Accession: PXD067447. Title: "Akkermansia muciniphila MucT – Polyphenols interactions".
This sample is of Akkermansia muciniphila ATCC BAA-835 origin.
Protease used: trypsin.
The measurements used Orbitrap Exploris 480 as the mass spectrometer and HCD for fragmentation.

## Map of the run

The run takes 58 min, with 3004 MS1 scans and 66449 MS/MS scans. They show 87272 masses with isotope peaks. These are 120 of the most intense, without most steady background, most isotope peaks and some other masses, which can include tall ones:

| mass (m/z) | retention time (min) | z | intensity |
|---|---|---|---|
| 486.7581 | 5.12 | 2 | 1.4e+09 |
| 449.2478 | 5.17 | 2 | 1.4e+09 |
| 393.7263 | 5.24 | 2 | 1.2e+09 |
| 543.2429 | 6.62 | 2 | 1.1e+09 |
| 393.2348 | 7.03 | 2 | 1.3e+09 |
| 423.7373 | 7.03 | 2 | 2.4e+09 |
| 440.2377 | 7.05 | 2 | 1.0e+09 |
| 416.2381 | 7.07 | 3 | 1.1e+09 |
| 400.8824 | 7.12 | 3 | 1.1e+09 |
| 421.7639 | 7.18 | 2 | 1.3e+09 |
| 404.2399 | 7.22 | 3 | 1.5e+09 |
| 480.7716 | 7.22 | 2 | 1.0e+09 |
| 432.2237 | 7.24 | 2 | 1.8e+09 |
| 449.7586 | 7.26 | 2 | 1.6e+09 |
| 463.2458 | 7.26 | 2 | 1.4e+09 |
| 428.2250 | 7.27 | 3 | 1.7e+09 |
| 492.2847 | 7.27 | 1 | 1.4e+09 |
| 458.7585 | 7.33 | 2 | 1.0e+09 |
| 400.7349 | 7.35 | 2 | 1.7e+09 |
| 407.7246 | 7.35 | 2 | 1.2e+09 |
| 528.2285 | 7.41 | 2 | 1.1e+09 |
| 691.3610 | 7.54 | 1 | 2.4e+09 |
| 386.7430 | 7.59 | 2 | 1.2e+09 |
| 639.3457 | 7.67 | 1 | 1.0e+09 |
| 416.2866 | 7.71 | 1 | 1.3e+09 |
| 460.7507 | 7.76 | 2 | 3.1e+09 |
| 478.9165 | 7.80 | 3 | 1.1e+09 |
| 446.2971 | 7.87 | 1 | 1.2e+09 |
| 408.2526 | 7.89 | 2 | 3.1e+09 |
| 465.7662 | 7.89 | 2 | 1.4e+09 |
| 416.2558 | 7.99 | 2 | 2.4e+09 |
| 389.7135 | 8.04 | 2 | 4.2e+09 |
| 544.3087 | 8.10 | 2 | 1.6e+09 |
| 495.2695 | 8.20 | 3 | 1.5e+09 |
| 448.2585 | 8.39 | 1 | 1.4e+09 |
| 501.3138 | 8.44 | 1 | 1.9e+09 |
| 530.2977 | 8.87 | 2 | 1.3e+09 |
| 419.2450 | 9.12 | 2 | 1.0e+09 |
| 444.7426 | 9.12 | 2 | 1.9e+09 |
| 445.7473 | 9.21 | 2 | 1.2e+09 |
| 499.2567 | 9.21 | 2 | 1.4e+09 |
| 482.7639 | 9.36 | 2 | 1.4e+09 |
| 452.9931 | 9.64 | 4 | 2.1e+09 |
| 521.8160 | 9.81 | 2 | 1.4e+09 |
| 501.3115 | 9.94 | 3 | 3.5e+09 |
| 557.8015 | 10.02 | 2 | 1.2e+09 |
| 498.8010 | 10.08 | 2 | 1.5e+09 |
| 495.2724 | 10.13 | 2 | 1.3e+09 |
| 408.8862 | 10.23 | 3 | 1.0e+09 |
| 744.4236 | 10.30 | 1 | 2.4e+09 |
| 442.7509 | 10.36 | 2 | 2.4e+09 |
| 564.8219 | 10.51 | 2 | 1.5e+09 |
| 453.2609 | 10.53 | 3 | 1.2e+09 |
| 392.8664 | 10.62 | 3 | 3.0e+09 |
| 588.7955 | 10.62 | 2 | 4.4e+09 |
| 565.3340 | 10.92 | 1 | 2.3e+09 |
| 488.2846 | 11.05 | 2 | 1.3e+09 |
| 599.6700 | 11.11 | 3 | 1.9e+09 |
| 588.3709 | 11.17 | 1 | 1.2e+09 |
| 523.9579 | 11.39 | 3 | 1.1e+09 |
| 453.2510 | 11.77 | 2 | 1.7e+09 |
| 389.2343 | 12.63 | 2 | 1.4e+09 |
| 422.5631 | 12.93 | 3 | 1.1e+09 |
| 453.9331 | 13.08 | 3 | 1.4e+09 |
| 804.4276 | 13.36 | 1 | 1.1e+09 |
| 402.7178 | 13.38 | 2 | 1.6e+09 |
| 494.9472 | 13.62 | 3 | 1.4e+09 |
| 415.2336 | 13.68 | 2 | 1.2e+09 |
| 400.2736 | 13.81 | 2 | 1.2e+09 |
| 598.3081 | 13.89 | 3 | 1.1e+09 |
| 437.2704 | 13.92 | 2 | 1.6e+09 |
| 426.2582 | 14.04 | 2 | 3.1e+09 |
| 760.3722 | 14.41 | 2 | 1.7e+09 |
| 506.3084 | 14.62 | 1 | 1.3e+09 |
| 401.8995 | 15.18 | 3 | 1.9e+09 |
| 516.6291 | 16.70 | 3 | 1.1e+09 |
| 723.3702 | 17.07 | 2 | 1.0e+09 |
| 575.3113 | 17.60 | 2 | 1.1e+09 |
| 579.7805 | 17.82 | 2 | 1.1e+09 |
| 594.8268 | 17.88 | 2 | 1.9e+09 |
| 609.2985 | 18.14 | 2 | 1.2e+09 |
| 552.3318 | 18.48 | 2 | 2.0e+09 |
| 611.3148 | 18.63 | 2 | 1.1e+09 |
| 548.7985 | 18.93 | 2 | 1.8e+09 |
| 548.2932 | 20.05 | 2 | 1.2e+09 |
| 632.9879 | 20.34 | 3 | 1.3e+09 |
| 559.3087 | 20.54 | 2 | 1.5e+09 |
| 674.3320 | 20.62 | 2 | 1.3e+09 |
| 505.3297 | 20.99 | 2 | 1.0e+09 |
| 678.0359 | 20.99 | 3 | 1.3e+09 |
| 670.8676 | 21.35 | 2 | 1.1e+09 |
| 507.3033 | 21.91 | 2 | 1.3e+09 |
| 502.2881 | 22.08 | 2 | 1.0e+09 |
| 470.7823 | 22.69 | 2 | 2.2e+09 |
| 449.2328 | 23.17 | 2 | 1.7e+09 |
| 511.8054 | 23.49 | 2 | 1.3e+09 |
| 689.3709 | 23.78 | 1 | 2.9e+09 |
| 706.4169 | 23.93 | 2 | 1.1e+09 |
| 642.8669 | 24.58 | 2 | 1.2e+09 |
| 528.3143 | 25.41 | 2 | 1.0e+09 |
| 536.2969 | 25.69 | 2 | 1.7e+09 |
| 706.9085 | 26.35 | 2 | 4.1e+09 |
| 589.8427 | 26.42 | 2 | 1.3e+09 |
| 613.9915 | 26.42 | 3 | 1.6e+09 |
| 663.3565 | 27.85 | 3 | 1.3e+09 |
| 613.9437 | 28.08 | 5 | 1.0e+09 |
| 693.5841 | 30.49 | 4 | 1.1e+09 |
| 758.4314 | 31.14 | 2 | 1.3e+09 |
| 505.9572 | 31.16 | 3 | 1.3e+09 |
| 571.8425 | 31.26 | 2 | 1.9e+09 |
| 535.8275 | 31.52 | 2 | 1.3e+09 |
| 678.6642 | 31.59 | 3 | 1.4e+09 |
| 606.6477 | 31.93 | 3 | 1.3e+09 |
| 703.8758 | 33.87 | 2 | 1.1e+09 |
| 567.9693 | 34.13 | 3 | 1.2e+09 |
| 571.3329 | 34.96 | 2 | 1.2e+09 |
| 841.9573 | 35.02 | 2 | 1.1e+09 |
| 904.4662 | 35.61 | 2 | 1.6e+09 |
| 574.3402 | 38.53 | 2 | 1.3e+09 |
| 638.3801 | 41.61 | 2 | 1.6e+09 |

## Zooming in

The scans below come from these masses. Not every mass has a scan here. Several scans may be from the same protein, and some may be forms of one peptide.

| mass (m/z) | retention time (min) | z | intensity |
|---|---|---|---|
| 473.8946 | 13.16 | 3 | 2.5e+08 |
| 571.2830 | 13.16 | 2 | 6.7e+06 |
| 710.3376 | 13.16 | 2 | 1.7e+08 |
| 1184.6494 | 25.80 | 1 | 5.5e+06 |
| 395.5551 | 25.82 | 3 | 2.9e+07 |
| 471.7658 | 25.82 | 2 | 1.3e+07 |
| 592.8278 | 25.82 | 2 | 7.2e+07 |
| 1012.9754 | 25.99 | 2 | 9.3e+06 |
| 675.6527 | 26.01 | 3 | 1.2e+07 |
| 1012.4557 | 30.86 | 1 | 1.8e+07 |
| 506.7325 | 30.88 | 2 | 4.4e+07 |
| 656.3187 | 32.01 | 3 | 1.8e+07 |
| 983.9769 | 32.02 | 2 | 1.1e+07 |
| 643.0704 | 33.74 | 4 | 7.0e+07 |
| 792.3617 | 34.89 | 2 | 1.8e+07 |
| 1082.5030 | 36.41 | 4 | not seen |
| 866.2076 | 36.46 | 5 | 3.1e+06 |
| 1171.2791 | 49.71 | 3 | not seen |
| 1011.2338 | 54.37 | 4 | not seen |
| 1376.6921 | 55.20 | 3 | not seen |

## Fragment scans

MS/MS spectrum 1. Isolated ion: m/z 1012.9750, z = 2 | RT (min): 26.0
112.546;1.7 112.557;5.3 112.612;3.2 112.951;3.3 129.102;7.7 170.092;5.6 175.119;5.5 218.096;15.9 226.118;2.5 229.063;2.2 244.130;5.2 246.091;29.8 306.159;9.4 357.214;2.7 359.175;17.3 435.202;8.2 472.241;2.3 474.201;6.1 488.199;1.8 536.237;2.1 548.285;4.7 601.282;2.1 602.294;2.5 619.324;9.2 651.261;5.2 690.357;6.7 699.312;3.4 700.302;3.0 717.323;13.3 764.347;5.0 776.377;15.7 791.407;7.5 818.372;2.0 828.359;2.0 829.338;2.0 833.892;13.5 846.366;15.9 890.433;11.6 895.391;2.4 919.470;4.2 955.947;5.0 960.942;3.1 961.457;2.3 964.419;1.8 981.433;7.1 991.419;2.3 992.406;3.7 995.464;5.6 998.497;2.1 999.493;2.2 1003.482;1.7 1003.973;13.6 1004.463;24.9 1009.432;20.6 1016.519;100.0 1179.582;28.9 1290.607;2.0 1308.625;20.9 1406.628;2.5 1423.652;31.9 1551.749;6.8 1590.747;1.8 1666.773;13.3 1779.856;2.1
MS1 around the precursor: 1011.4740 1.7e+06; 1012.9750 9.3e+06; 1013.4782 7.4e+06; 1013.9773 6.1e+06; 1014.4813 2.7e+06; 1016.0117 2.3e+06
Annotated peaks:
- 175.119: y1
- 306.159: y2
- 435.202: y3
- 548.285: y4
- 619.324: y5
- 690.357: y6
- 791.407: y7
- 919.470: y8
- 1016.519: y9
- 1179.582: y10
- 1308.625: y11
- 1423.652: y12
- 1551.749: y13
- 776.377: y13^2
- 1666.773: y14
- 833.892: y14^2
- 1779.856: y15
- 890.433: y15^2
- 955.947: y16^2
- 246.091: b2
- 359.175: b3
- 474.201: b4
- 602.294: b5
- 717.323: b6
- 846.366: b7
- 1009.432: b8
- 1406.628: b12
- 1590.747: b14
- 999.493: y9-NH3
- 1290.607: y11-H2O
- 229.063: b2-NH3
- 699.312: b6-H2O
- 700.302: b6-NH3
- 828.359: b7-H2O
- 829.338: b7-NH3
- 991.419: b8-H2O
- 992.406: b8-NH3
- 218.096: a2
- 818.372: a7
- 981.433: a8
- 1003.973: parent-H2O^2
- 1004.463: parent-NH3^2
- 226.118: int. PQ
- 244.130: int. DK
- 357.214: int. IDK
- 472.241: int. IDKD
- 488.199: int. DKDE
- 536.237: int. KDEY
Candidates, best first:
- NMIDKDEYPQTAAIEMR, 0.99
Source protein: Glutamate decarboxylase (Amuc_0372, B2UN99)

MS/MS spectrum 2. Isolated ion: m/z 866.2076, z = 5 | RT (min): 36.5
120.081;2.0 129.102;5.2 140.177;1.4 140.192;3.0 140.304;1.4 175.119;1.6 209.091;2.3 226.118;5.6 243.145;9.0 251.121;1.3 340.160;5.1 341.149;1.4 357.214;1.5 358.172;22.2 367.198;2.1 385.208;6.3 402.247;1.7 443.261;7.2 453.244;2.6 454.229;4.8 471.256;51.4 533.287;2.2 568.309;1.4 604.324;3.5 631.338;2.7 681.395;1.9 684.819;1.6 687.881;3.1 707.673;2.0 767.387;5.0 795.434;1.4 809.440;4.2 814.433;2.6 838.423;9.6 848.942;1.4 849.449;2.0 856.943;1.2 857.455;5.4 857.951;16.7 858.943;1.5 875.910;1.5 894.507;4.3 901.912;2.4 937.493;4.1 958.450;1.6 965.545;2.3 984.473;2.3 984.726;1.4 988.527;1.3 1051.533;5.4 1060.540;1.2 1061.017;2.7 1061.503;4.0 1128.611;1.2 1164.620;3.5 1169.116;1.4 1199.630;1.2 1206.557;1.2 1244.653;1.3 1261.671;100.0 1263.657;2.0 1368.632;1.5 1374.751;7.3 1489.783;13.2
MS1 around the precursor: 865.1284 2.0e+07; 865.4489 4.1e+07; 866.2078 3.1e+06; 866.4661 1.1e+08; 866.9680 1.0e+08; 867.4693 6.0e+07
Annotated peaks:
- 175.119: y1
- 1368.632: y11
- 684.819: y11^2
- 707.673: y18^3
- 1206.557: y21^2
- 958.450: b8
- 901.912: b16^2
- 251.121: a2
- 120.081: immonium F
Candidates, best first:
- MFDPNQKPDTARAENSIFGSPEADNLLPKDEFPDYAMR, 0.60
Source protein: Glutamate decarboxylase (Amuc_0372, B2UN99), if the peptide is right
Probably mixed in: NKDIPLNVAYAMLNR, charge 2, m/z 866.47; its peaks: b2 243.145, b3 358.172, y3 402.247, b4 471.256, y4 533.287, b5 568.309, y5 604.324, b6 681.395, y6 767.387, b7 795.434, y7 838.423, b8 894.507, y8 937.493, b9 965.545, y9 1051.533, b10 1128.611, y10 1164.620, y11 1261.671, y13 1489.783

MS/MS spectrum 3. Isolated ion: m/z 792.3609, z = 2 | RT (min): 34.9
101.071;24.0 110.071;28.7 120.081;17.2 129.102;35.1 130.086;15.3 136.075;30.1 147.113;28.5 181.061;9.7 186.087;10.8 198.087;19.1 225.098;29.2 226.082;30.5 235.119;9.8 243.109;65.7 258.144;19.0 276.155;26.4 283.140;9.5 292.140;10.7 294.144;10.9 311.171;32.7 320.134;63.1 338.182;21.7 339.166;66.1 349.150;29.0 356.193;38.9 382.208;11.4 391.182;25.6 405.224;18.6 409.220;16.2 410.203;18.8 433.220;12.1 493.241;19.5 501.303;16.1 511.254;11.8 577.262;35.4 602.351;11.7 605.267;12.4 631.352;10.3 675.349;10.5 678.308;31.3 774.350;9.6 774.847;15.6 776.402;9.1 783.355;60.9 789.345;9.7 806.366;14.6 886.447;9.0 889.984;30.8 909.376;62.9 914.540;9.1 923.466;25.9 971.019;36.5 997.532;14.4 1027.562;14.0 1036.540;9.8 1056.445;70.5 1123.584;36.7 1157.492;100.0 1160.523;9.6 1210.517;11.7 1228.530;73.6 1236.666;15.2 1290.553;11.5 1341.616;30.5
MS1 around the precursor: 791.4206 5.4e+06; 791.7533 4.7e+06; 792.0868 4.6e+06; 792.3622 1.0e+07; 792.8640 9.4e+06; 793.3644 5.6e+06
Annotated peaks:
- 147.113: y1
- 276.155: y2
- 391.182: y3
- 577.262: y4
- 678.308: y5
- 806.366: y6
- 909.376: y7
- 1056.445: y8
- 1157.492: y9
- 1228.530: y10
- 1341.616: y11
- 243.109: b2
- 356.193: b3
- 675.349: b6
- 129.102: y1-H2O
- 130.086: y1-NH3
- 258.144: y2-H2O
- 789.345: y6-NH3
- 1210.517: y10-H2O
- 225.098: b2-H2O
- 226.082: b2-NH3
- 338.182: b3-H2O
- 339.166: b3-NH3
- 409.220: b4-H2O
- 410.203: b4-NH3
- 511.254: b5-NH3
- 1290.553: b11-H2O
- 101.071: a1
- 783.355: parent-H2O^2
- 120.081: immonium F
Candidates, best first:
- QNLATFCQTWDEK, 0.99
Source protein: Glutamate decarboxylase (Amuc_0372, B2UN99)

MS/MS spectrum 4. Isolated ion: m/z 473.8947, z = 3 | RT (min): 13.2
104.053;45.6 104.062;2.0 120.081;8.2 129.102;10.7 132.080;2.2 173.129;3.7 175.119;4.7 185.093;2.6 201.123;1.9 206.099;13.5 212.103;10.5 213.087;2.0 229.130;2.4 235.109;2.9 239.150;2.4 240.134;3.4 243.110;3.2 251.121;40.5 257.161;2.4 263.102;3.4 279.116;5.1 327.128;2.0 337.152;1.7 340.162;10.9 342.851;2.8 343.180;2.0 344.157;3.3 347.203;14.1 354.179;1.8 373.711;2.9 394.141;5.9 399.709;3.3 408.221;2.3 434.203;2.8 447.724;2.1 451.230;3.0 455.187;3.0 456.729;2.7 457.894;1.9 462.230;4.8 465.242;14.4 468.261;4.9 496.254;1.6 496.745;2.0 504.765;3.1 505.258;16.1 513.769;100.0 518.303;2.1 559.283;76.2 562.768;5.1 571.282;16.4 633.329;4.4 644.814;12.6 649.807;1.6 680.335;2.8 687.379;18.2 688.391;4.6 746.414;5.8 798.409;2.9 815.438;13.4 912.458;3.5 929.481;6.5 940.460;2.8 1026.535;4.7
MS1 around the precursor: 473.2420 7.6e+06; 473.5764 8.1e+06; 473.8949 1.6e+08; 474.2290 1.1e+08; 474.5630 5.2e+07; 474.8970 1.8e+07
Annotated peaks:
- 175.119: y1
- 347.203: y3
- 462.230: y4
- 559.283: y5
- 687.379: y6
- 815.438: y7
- 408.221: y7^2
- 929.481: y8
- 465.242: y8^2
- 1026.535: y9
- 513.769: y9^2
- 342.851: y9^3
- 571.282: y10^2
- 644.814: y11^2
- 279.116: b2
- 394.141: b3
- 229.130: y2-NH3
- 798.409: y7-NH3
- 399.709: y7-NH3^2
- 912.458: y8-NH3
- 456.729: y8-NH3^2
- 504.765: y9-H2O^2
- 505.258: y9-NH3^2
- 562.768: y10-NH3^2
- 251.121: a2
- 185.093: int. DP-CO
- 212.103: int. PN
- 213.087: int. DP
- 235.109: int. FD-CO
- 243.110: int. NQ
- 257.161: int. QK
- 263.102: int. FD
- 327.128: int. DPN
- 340.162: int. PNQ
- 455.187: int. DPNQ
- 680.335: int. PNQKPD
- 104.053: immonium M
- 120.081: immonium F
Candidates, best first:
- MFDPNQKPDTAR, 0.99
Source protein: Glutamate decarboxylase (Amuc_0372, B2UN99)

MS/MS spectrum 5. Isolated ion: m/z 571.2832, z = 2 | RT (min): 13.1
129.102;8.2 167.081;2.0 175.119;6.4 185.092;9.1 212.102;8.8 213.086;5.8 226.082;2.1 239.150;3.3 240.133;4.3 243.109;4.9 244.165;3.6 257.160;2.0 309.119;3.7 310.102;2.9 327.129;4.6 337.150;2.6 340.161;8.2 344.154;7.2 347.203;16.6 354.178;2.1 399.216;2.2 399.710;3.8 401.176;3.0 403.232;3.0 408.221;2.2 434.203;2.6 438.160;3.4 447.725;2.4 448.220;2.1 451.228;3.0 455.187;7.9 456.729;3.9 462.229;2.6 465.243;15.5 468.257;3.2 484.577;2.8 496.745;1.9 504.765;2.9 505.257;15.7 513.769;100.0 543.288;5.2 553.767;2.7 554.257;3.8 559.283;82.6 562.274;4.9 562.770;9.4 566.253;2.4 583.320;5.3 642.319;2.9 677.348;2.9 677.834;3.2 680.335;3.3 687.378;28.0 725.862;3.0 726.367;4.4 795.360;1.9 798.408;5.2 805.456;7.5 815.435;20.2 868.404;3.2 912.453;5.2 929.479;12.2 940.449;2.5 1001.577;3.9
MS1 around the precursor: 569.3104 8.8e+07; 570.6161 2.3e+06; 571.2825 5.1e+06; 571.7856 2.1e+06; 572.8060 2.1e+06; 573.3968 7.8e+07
Compared with scan 4, the neutral mass is about 278.11 Da lighter. The two peak together, so the shorter may have broken off the longer in the ion source. Recurring here: that scan's y4, y5, y6, y7, y7^2, y8, y8^2 and y9^2.
Annotated peaks:
- 175.119: y1
- 347.203: y3
- 462.229: y4
- 559.283: y5
- 687.378: y6
- 815.435: y7
- 408.221: y7^2
- 929.479: y8
- 465.243: y8^2
- 513.769: y9^2
- 213.086: b2
- 327.129: b3
- 455.187: b4
- 680.335: b6
- 795.360: b7
- 798.408: y7-NH3
- 399.216: y7-H2O^2
- 399.710: y7-NH3^2
- 912.453: y8-NH3
- 456.729: y8-NH3^2
- 504.765: y9-H2O^2
- 505.257: y9-NH3^2
- 309.119: b3-H2O
- 310.102: b3-NH3
- 438.160: b4-NH3
- 566.253: b5-NH3
- 185.092: a2
- 562.274: parent-H2O^2
- 562.770: parent-NH3^2
- 212.102: int. PN
- 243.109: int. NQ
- 257.160: int. QK
- 340.161: int. PNQ
- 468.257: int. PNQK
Candidates, best first:
- DPNQKPDTAR, 0.99
Source protein: Glutamate decarboxylase (Amuc_0372, B2UN99)

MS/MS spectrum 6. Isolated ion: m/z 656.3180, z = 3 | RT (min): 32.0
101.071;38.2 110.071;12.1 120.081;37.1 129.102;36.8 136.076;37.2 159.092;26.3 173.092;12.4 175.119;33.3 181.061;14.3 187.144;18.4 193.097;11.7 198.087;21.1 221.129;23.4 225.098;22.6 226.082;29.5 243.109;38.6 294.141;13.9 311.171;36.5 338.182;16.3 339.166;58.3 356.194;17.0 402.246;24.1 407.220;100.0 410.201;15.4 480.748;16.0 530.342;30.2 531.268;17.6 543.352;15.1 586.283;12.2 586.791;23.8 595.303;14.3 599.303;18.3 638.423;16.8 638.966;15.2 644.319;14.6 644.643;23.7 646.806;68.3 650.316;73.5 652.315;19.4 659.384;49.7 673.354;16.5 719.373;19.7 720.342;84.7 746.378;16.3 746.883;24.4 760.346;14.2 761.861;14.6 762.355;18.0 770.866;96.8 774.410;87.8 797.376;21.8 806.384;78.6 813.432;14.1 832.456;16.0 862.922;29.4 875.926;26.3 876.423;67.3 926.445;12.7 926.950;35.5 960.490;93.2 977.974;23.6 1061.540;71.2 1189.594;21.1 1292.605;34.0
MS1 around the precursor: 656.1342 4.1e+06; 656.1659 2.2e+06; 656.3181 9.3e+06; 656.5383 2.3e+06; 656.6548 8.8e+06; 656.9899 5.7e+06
Compared with scan 3, this peptide measures about 383.22 Da heavier. Recurring here: that scan's b2 and b3. Shifted by that mass: that scan's y1 to 530.342 (y4 here), y2 to 659.384 (y5 here), y3 to 774.410 (y6 here), y4 to 960.490 (y7 here), y5 to 1061.540 (y8 here).
Annotated peaks:
- 175.119: y1
- 402.246: y3
- 530.342: y4
- 659.384: y5
- 774.410: y6
- 960.490: y7
- 480.748: y7^2
- 1061.540: y8
- 531.268: y8^2
- 1189.594: y9
- 595.303: y9^2
- 1292.605: y10
- 646.806: y10^2
- 720.342: y11^2
- 770.866: y12^2
- 806.384: y13^2
- 862.922: y14^2
- 243.109: b2
- 356.194: b3
- 586.791: y9-NH3^2
- 761.861: y12-H2O^2
- 762.355: y12-NH3^2
- 797.376: y13-H2O^2
- 225.098: b2-H2O
- 226.082: b2-NH3
- 338.182: b3-H2O
- 339.166: b3-NH3
- 410.201: b4-NH3
- 760.346: b7-H2O
- 101.071: a1
- 650.316: parent-H2O^3
- 173.092: int. AT
- 120.081: immonium F
- 159.092: immonium W
Candidates, best first:
- QNLATFCQTWDEKQVR, 0.99
Source protein: Glutamate decarboxylase (Amuc_0372, B2UN99)

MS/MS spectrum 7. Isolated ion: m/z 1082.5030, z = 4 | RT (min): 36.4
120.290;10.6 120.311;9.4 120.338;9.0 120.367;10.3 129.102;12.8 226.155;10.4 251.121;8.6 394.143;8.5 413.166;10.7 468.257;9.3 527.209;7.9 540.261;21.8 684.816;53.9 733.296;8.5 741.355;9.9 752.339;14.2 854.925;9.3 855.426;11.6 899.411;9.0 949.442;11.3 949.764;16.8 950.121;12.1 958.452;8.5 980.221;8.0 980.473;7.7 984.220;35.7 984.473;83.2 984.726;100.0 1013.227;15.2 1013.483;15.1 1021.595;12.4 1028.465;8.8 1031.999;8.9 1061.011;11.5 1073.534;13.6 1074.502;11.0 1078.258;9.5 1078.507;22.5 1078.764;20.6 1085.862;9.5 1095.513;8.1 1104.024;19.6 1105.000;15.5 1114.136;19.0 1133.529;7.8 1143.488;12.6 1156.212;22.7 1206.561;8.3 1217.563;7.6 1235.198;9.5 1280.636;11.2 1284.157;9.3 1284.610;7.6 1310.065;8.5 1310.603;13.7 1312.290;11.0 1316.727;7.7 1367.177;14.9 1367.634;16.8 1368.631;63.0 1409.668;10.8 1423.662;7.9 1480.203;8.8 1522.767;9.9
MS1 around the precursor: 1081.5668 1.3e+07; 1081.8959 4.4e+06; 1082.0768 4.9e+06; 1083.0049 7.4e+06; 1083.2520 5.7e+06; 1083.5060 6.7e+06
Annotated peaks:
- 540.261: y4
- 752.339: y6
- 899.411: y7
- 1028.465: y8
- 1143.488: y9
- 1368.631: y11
- 684.816: y11^2
- 741.355: y12^2
- 854.925: y14^2
- 1061.011: y18^2
- 1206.561: y21^2
- 1156.212: y31^3
- 984.220: y35^4
- 394.143: b3
- 733.296: b6
- 958.452: b8
- 1031.999: b18^2
- 1104.024: b20^2
- 1423.662: b26^2
- 949.442: b26^3
- 1480.203: b27^2
- 1095.513: b20-NH3^2
- 251.121: a2
- 1078.258: parent-NH3^4
- 413.166: int. PEAD
- 468.257: int. PNQK
- 527.209: int. PEADN
- 855.426: y14^2 M+1
- 984.473: y35^4 M+1
- 984.726: y35^4 M+2
- 1078.507: parent-NH3^4 M+1
- 1078.764: parent-NH3^4 M+2
Candidates, best first:
- MFDPNQKPDTARAENSIFGSPEADNLLPKDEFPDYAMR, 0.90
Source protein: Glutamate decarboxylase (Amuc_0372, B2UN99)

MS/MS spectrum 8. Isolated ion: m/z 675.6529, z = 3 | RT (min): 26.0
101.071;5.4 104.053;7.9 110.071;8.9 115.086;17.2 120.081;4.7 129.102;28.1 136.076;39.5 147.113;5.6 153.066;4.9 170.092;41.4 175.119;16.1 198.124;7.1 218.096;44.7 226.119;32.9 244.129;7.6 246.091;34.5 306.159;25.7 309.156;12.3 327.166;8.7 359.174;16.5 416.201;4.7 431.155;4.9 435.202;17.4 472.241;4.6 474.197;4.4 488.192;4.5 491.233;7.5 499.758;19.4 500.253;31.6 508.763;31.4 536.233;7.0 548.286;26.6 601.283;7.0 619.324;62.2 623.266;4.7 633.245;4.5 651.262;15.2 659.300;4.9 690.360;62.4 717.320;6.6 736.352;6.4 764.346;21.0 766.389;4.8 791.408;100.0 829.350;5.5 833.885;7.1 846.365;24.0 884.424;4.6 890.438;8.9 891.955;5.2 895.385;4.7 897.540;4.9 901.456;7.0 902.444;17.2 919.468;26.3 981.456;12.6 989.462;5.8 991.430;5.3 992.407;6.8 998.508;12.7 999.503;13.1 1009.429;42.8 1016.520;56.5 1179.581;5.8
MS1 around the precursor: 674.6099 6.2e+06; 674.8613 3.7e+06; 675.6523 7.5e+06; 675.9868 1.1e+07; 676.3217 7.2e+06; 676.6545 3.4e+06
The same neutral mass as scan 1, at another charge and at about the same time. Recurring here: scan 1's y5, y6, y7, y8, y9, y10, y14^2 and y15^2.
Annotated peaks:
- 175.119: y1
- 306.159: y2
- 435.202: y3
- 548.286: y4
- 619.324: y5
- 690.360: y6
- 791.408: y7
- 919.468: y8
- 1016.520: y9
- 508.763: y9^2
- 1179.581: y10
- 833.885: y14^2
- 890.438: y15^2
- 246.091: b2
- 359.174: b3
- 474.197: b4
- 717.320: b6
- 846.365: b7
- 1009.429: b8
- 901.456: y8-H2O
- 902.444: y8-NH3
- 998.508: y9-H2O
- 499.758: y9-H2O^2
- 500.253: y9-NH3^2
- 992.407: b8-NH3
- 218.096: a2
- 198.124: int. PQ-CO
- 226.119: int. PQ
- 244.129: int. DK
- 309.156: int. PQT-H2O
- 327.166: int. PQT
- 472.241: int. IDKD
- 536.233: int. KDEY
- 101.071: immonium Q
- 104.053: immonium M
- 136.076: immonium Y
- 999.503: y9-H2O M+1
Candidates, best first:
- NMIDKDEYPQTAAIEMR, 0.99
Source protein: Glutamate decarboxylase (Amuc_0372, B2UN99)

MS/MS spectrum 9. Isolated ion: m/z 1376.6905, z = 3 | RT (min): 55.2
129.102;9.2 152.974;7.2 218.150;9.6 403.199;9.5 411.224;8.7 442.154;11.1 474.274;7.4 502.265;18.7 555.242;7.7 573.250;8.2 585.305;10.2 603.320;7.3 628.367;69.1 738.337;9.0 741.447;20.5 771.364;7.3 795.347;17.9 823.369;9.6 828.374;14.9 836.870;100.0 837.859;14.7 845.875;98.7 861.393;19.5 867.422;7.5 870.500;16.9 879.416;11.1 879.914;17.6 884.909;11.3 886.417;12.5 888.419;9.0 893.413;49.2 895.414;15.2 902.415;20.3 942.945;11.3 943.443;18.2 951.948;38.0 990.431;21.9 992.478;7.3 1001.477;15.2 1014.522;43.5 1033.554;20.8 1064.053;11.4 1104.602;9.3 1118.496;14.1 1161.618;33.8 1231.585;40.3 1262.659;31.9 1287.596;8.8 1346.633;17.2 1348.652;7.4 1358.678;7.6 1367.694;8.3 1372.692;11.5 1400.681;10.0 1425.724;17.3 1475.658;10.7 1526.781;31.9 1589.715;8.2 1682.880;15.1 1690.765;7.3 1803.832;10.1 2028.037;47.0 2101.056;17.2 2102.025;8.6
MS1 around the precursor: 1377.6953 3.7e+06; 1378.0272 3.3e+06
Annotated peaks:
- 218.150: y2
- 628.367: y6
- 741.447: y7
- 870.500: y8
- 1033.554: y9
- 1104.602: y10
- 1161.618: y11
- 1262.659: y12
- 1425.724: y13
- 1526.781: y14
- 1682.880: y16
- 2028.037: y19
- 1014.522: y19^2
- 1064.053: y20^2
- 861.393: b7
- 990.431: b8
- 1118.496: b9
- 1231.585: b10
- 1346.633: b11
- 1475.658: b12
- 738.337: b12^2
- 1589.715: b13
- 795.347: b13^2
- 1690.765: b14
- 845.875: b14^2
- 1803.832: b15
- 902.415: b15^2
- 951.948: b16^2
- 1001.477: b17^2
- 2101.056: b18
- 129.102: y1-H2O
- 836.870: b14-H2O^2
- 893.413: b15-H2O^2
- 942.945: b16-H2O^2
- 943.443: b16-NH3^2
- 992.478: b17-H2O^2
- 403.199: int. PTFG
- 411.224: int. ELPA
- 502.265: int. PTFGV
Candidates, best first:
- MDVDRMLEQIDENTIVVVPTFGVTYTGAYELPAEIAK, 0.99
Source protein: Glutamate decarboxylase (Amuc_0372, B2UN99)

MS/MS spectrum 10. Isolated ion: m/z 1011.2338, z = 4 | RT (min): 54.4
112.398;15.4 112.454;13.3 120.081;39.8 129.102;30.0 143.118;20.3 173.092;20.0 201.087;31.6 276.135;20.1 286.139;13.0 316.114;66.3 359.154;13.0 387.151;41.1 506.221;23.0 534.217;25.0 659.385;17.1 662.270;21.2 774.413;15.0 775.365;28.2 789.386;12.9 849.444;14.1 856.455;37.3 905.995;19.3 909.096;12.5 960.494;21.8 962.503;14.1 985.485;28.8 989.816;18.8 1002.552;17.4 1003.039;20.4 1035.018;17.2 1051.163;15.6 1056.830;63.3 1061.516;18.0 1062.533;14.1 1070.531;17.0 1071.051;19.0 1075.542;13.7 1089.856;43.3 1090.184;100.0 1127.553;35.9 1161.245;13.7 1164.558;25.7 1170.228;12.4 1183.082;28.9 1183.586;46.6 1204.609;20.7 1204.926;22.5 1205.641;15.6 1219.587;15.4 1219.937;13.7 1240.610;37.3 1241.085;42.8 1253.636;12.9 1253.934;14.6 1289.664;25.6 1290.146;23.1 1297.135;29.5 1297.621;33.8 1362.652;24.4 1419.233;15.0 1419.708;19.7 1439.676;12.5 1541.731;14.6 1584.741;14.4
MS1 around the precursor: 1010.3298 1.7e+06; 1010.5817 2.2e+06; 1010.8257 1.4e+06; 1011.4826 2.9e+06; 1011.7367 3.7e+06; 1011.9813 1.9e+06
Compared with scan 6, the neutral mass is about 2074.97 Da heavier. Recurring here: that scan's y5, y6 and y7.
Annotated peaks:
- 659.385: y5
- 774.413: y6
- 960.494: y7
- 1439.676: y11
- 1183.082: y20^2
- 1240.610: y21^2
- 1297.135: y22^2
- 1362.652: y23^2
- 1584.741: y27^2
- 1056.830: y27^3
- 1089.856: y28^3
- 1127.553: y29^3
- 1170.228: y30^3
- 201.087: b2
- 316.114: b3
- 387.151: b4
- 534.217: b5
- 662.270: b6
- 775.365: b7
- 1541.731: b28^2
- 173.092: a2
- 359.154: a4
- 276.135: int. FQ
- 286.139: int. LDG
- 120.081: immonium F
- 1090.184: y28^3 M+1
- 1183.586: y20^2 M+1
Candidates, best first:
- AEDAFQLVSDELMLDGNARQNLATFCQTWDEKQVR, 0.90
Source protein: Glutamate decarboxylase (Amuc_0372, B2UN99)

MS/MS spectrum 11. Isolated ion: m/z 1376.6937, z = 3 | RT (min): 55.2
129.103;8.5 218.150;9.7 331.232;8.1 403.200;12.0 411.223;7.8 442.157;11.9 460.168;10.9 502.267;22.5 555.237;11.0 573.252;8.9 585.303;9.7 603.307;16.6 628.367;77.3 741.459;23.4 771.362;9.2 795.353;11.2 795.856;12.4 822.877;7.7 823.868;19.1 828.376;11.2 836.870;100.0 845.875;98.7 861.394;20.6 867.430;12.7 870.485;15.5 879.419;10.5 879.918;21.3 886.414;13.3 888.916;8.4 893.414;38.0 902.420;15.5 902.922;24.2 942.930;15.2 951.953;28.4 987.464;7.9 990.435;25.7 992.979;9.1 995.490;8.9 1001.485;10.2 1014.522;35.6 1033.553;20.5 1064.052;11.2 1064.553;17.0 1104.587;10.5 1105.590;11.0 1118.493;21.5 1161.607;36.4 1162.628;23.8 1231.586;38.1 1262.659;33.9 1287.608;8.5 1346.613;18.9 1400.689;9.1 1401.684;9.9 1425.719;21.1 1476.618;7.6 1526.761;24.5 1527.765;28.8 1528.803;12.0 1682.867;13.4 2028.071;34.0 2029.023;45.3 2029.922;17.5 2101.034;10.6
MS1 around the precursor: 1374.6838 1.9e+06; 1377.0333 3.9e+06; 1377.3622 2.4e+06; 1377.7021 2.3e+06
The same precursor as scan 9 and at about the same time. Shared peaks include scan 9's y11, y12, y13, y14, y16, y19, y19^2 and y20^2.
Annotated peaks:
- 218.150: y2
- 331.232: y3
- 628.367: y6
- 741.459: y7
- 870.485: y8
- 1033.553: y9
- 1104.587: y10
- 1161.607: y11
- 1262.659: y12
- 1425.719: y13
- 1526.761: y14
- 1682.867: y16
- 2028.071: y19
- 1014.522: y19^2
- 1064.052: y20^2
- 861.394: b7
- 990.435: b8
- 1118.493: b9
- 1231.586: b10
- 1346.613: b11
- 795.353: b13^2
- 845.875: b14^2
- 902.420: b15^2
- 951.953: b16^2
- 1001.485: b17^2
- 2101.034: b18
- 129.103: y1-H2O
- 836.870: b14-H2O^2
- 893.414: b15-H2O^2
- 942.930: b16-H2O^2
- 992.979: b17-NH3^2
- 403.200: int. PTFG
- 411.223: int. ELPA
- 460.168: int. DENT
- 502.267: int. PTFGV
- 795.856: b13^2 M+1
- 902.922: b15^2 M+1
- 1064.553: y20^2 M+1
- 1105.590: y10 M+1
- 1527.765: y14 M+1
Candidates, best first:
- MDVDRMLEQIDENTIVVVPTFGVTYTGAYELPAEIAK, 0.99
Source protein: Glutamate decarboxylase (Amuc_0372, B2UN99)

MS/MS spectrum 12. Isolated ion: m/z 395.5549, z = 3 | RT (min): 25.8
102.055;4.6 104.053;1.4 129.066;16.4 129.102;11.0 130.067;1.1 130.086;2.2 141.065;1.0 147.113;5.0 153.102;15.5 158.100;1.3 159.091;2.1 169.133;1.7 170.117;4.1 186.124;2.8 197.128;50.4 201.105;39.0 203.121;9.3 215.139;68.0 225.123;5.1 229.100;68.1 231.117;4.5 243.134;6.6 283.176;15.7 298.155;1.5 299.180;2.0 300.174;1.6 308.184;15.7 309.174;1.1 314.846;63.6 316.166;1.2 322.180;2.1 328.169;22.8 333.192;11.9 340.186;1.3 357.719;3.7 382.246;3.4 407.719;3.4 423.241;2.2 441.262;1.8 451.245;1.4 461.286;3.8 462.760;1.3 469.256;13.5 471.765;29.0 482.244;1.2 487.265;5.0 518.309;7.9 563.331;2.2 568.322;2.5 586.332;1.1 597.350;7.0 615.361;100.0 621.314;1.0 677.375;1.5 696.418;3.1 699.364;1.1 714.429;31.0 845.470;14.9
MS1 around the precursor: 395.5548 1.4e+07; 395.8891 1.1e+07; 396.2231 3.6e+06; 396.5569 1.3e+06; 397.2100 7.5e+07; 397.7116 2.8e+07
Annotated peaks:
- 147.113: y1
- 333.192: y2
- 461.286: y3
- 518.309: y4
- 615.361: y5
- 308.184: y5^2
- 714.429: y6
- 357.719: y6^2
- 845.470: y7
- 423.241: y7^2
- 471.765: y8^2
- 314.846: y8^3
- 243.134: b2
- 340.186: b3
- 129.102: y1-H2O
- 130.086: y1-NH3
- 316.166: y2-NH3
- 225.123: b2-H2O
- 322.180: b3-H2O
- 102.055: a1
- 215.139: a2
- 169.133: int. VP-CO
- 186.124: int. GK
- 197.128: int. VP
- 201.105: int. PM-CO
- 203.121: int. MV-CO
- 229.100: int. PM
- 231.117: int. MV
- 283.176: int. PGK
- 328.169: int. PMV
- 382.246: int. VPGK
- 469.256: int. PGKW
- 482.244: int. PMVPG
- 104.053: immonium M
- 159.091: immonium W
Candidates, best first:
- EIPMVPGKWK, 0.99
Source protein: Glutamate decarboxylase (Amuc_0372, B2UN99)

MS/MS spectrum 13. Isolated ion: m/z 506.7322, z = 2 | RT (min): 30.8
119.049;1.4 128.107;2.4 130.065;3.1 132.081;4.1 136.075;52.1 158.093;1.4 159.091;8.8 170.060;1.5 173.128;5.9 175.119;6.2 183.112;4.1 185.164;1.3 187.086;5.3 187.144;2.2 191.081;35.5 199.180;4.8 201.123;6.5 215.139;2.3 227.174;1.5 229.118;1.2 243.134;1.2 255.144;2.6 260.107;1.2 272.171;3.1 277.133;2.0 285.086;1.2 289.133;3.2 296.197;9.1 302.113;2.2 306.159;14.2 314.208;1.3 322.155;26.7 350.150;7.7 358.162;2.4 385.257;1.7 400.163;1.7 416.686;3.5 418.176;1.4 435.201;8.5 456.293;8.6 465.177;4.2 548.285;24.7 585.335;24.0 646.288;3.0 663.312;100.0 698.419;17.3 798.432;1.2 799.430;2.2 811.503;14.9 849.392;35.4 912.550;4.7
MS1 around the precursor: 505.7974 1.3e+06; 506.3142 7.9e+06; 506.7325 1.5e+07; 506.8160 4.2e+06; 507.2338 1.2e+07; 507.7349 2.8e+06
Annotated peaks:
- 175.119: y1
- 306.159: y2
- 435.201: y3
- 548.285: y4
- 663.312: y5
- 849.392: y6
- 350.150: b2
- 465.177: b3
- 158.093: y1-NH3
- 289.133: y2-NH3
- 418.176: y3-NH3
- 646.288: y5-NH3
- 416.686: y6-NH3^2
- 322.155: a2
- 215.139: int. IE-CO
- 229.118: int. DI
- 243.134: int. IE
- 302.113: int. WD
- 358.162: int. DIE
- 136.075: immonium Y
- 159.091: immonium W
Candidates, best first:
- YWDIEMR, 0.99
Source protein: Glutamate decarboxylase (Amuc_0372, B2UN99)
Probably mixed in: VTLIEALPR, charge 2, m/z 506.31; its peaks: b2 201.123, y2 272.171, b3 314.208, y3 385.257, y4 456.293, y5 585.335, y6 698.419, y7 811.503, y8 912.550

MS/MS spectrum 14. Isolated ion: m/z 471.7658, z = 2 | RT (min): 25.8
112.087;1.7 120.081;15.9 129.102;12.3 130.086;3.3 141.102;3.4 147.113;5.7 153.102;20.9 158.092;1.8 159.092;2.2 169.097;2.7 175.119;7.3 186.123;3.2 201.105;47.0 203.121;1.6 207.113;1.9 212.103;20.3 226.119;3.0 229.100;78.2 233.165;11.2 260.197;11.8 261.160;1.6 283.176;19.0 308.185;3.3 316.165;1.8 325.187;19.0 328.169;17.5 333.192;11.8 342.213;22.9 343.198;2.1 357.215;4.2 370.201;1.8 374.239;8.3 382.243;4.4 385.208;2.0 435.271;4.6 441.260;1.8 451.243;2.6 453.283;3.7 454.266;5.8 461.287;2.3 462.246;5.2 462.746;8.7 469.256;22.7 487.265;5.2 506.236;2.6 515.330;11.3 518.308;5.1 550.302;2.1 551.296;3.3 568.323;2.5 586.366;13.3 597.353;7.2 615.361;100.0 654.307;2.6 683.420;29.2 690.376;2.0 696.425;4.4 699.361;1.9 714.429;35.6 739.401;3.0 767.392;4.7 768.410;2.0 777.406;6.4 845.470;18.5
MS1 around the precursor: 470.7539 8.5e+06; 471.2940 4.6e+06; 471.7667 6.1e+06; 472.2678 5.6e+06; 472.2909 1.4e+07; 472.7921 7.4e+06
Against scan 12, the neutral mass is about 242.13 Da lighter. The two peak together, so the shorter may have broken off the longer in the ion source. Recurring here: that scan's y1, y2, y3, y4, y5, y5^2, y6 and y7.
Annotated peaks:
- 147.113: y1
- 333.192: y2
- 461.287: y3
- 518.308: y4
- 615.361: y5
- 308.185: y5^2
- 714.429: y6
- 845.470: y7
- 229.100: b2
- 328.169: b3
- 129.102: y1-H2O
- 130.086: y1-NH3
- 316.165: y2-NH3
- 201.105: a2
- 186.123: int. GK
- 283.176: int. PGK
- 382.243: int. VPGK
- 469.256: int. PGKW
- 159.092: immonium W
Candidates, best first:
- PMVPGKWK, 0.99
Source protein: Glutamate decarboxylase (Amuc_0372, B2UN99)

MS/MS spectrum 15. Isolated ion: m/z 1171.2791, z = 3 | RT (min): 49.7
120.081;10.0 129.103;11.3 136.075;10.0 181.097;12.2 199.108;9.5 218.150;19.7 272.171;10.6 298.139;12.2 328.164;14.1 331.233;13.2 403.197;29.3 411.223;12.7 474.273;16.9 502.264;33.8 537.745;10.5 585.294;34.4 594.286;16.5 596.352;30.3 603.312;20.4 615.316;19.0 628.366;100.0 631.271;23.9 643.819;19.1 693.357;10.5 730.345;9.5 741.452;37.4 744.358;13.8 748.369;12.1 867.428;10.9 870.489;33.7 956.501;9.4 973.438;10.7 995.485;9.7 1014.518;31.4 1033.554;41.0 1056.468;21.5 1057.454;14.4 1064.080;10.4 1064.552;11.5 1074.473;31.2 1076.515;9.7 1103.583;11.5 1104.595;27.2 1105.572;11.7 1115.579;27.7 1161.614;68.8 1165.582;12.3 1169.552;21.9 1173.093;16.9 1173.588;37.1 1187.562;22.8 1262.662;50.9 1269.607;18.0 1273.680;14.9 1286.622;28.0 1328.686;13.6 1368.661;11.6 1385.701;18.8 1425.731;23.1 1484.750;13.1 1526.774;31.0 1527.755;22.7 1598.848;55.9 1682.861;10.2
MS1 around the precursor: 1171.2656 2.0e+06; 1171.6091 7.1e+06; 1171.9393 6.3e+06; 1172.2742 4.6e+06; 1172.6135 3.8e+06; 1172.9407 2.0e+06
Relative to scan 9, the neutral mass is about 616.23 Da lighter. The peaks in common include that scan's y8, y9, y10, y11, y12, y13, y14 and y19^2.
Annotated peaks:
- 218.150: y2
- 331.233: y3
- 628.366: y6
- 741.452: y7
- 870.489: y8
- 1033.554: y9
- 1104.595: y10
- 1161.614: y11
- 1262.662: y12
- 1425.731: y13
- 1526.774: y14
- 1014.518: y19^2
- 615.316: b5
- 730.345: b6
- 973.438: b8
- 1074.473: b9
- 1187.562: b10
- 1286.622: b11
- 1385.701: b12
- 1484.750: b13
- 1682.861: b15
- 129.103: y1-H2O
- 1056.468: b9-H2O
- 1057.454: b9-NH3
- 1169.552: b10-H2O
- 1269.607: b11-NH3
- 1368.661: b12-NH3
- 1165.582: parent-NH3^3
- 181.097: int. PT-H2O
- 199.108: int. PT
- 298.139: int. PAE
- 403.197: int. PTFG
- 411.223: int. ELPA
- 502.264: int. PTFGV
- 603.312: int. PTFGVT
- 120.081: immonium F
- 136.075: immonium Y
Candidates, best first:
- MLEQIDENTIVVVPTFGVTYTGAYELPAEIAK, 0.90
Source protein: Glutamate decarboxylase (Amuc_0372, B2UN99)
Probably mixed in: EAIGEMLPEVVAFSSSVPLNPR, charge 2, m/z 1171.61; its peaks: y2 272.171, y5 596.352, b6 631.271, b7 744.358, y10 1103.583, y15 1598.848

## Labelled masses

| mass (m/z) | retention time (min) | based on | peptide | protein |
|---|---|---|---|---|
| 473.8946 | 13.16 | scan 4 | MFDPNQKPDTAR | Glutamate decarboxylase (B2UN99) |
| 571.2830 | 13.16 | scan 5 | DPNQKPDTAR | Glutamate decarboxylase (B2UN99) |
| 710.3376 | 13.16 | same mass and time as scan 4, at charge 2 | MFDPNQKPDTAR | Glutamate decarboxylase (B2UN99) |
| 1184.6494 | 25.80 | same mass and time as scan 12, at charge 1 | EIPMVPGKWK | Glutamate decarboxylase (B2UN99) |
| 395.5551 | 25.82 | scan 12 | EIPMVPGKWK | Glutamate decarboxylase (B2UN99) |
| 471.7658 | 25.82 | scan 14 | PMVPGKWK | Glutamate decarboxylase (B2UN99) |
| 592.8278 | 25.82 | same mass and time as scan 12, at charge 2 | EIPMVPGKWK | Glutamate decarboxylase (B2UN99) |
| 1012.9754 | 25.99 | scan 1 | NMIDKDEYPQTAAIEMR | Glutamate decarboxylase (B2UN99) |
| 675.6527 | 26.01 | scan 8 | NMIDKDEYPQTAAIEMR | Glutamate decarboxylase (B2UN99) |
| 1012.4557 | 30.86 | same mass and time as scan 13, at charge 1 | YWDIEMR | Glutamate decarboxylase (B2UN99) |
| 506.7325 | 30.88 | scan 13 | YWDIEMR | Glutamate decarboxylase (B2UN99) |
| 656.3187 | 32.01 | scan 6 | QNLATFCQTWDEKQVR | Glutamate decarboxylase (B2UN99) |
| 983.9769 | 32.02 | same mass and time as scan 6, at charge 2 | QNLATFCQTWDEKQVR | Glutamate decarboxylase (B2UN99) |
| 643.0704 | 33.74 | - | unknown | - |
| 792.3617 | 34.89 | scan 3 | QNLATFCQTWDEK | Glutamate decarboxylase (B2UN99) |
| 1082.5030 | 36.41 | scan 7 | MFDPNQKPDTARAENSIFGSPEADNLLPKDEFPDYAMR | Glutamate decarboxylase (B2UN99) |
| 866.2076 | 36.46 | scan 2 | MFDPNQKPDTARAENSIFGSPEADNLLPKDEFPDYAMR (uncertain) | Glutamate decarboxylase (B2UN99), if the peptide is right |
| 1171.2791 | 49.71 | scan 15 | MLEQIDENTIVVVPTFGVTYTGAYELPAEIAK | Glutamate decarboxylase (B2UN99) |
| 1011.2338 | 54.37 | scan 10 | AEDAFQLVSDELMLDGNARQNLATFCQTWDEKQVR | Glutamate decarboxylase (B2UN99) |
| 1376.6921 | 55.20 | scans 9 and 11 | MDVDRMLEQIDENTIVVVPTFGVTYTGAYELPAEIAK | Glutamate decarboxylase (B2UN99) |

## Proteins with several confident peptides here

- Scans 1, 3, 4, 5, 6, 7, 8, 9, 10, 11, 12, 13, 14 and 15: 12 peptides of Glutamate decarboxylase (Amuc_0372, B2UN99). These scans cover residues 1-73, 83-99 and 170-223 of its 466 residues. Scan 2 may belong here too.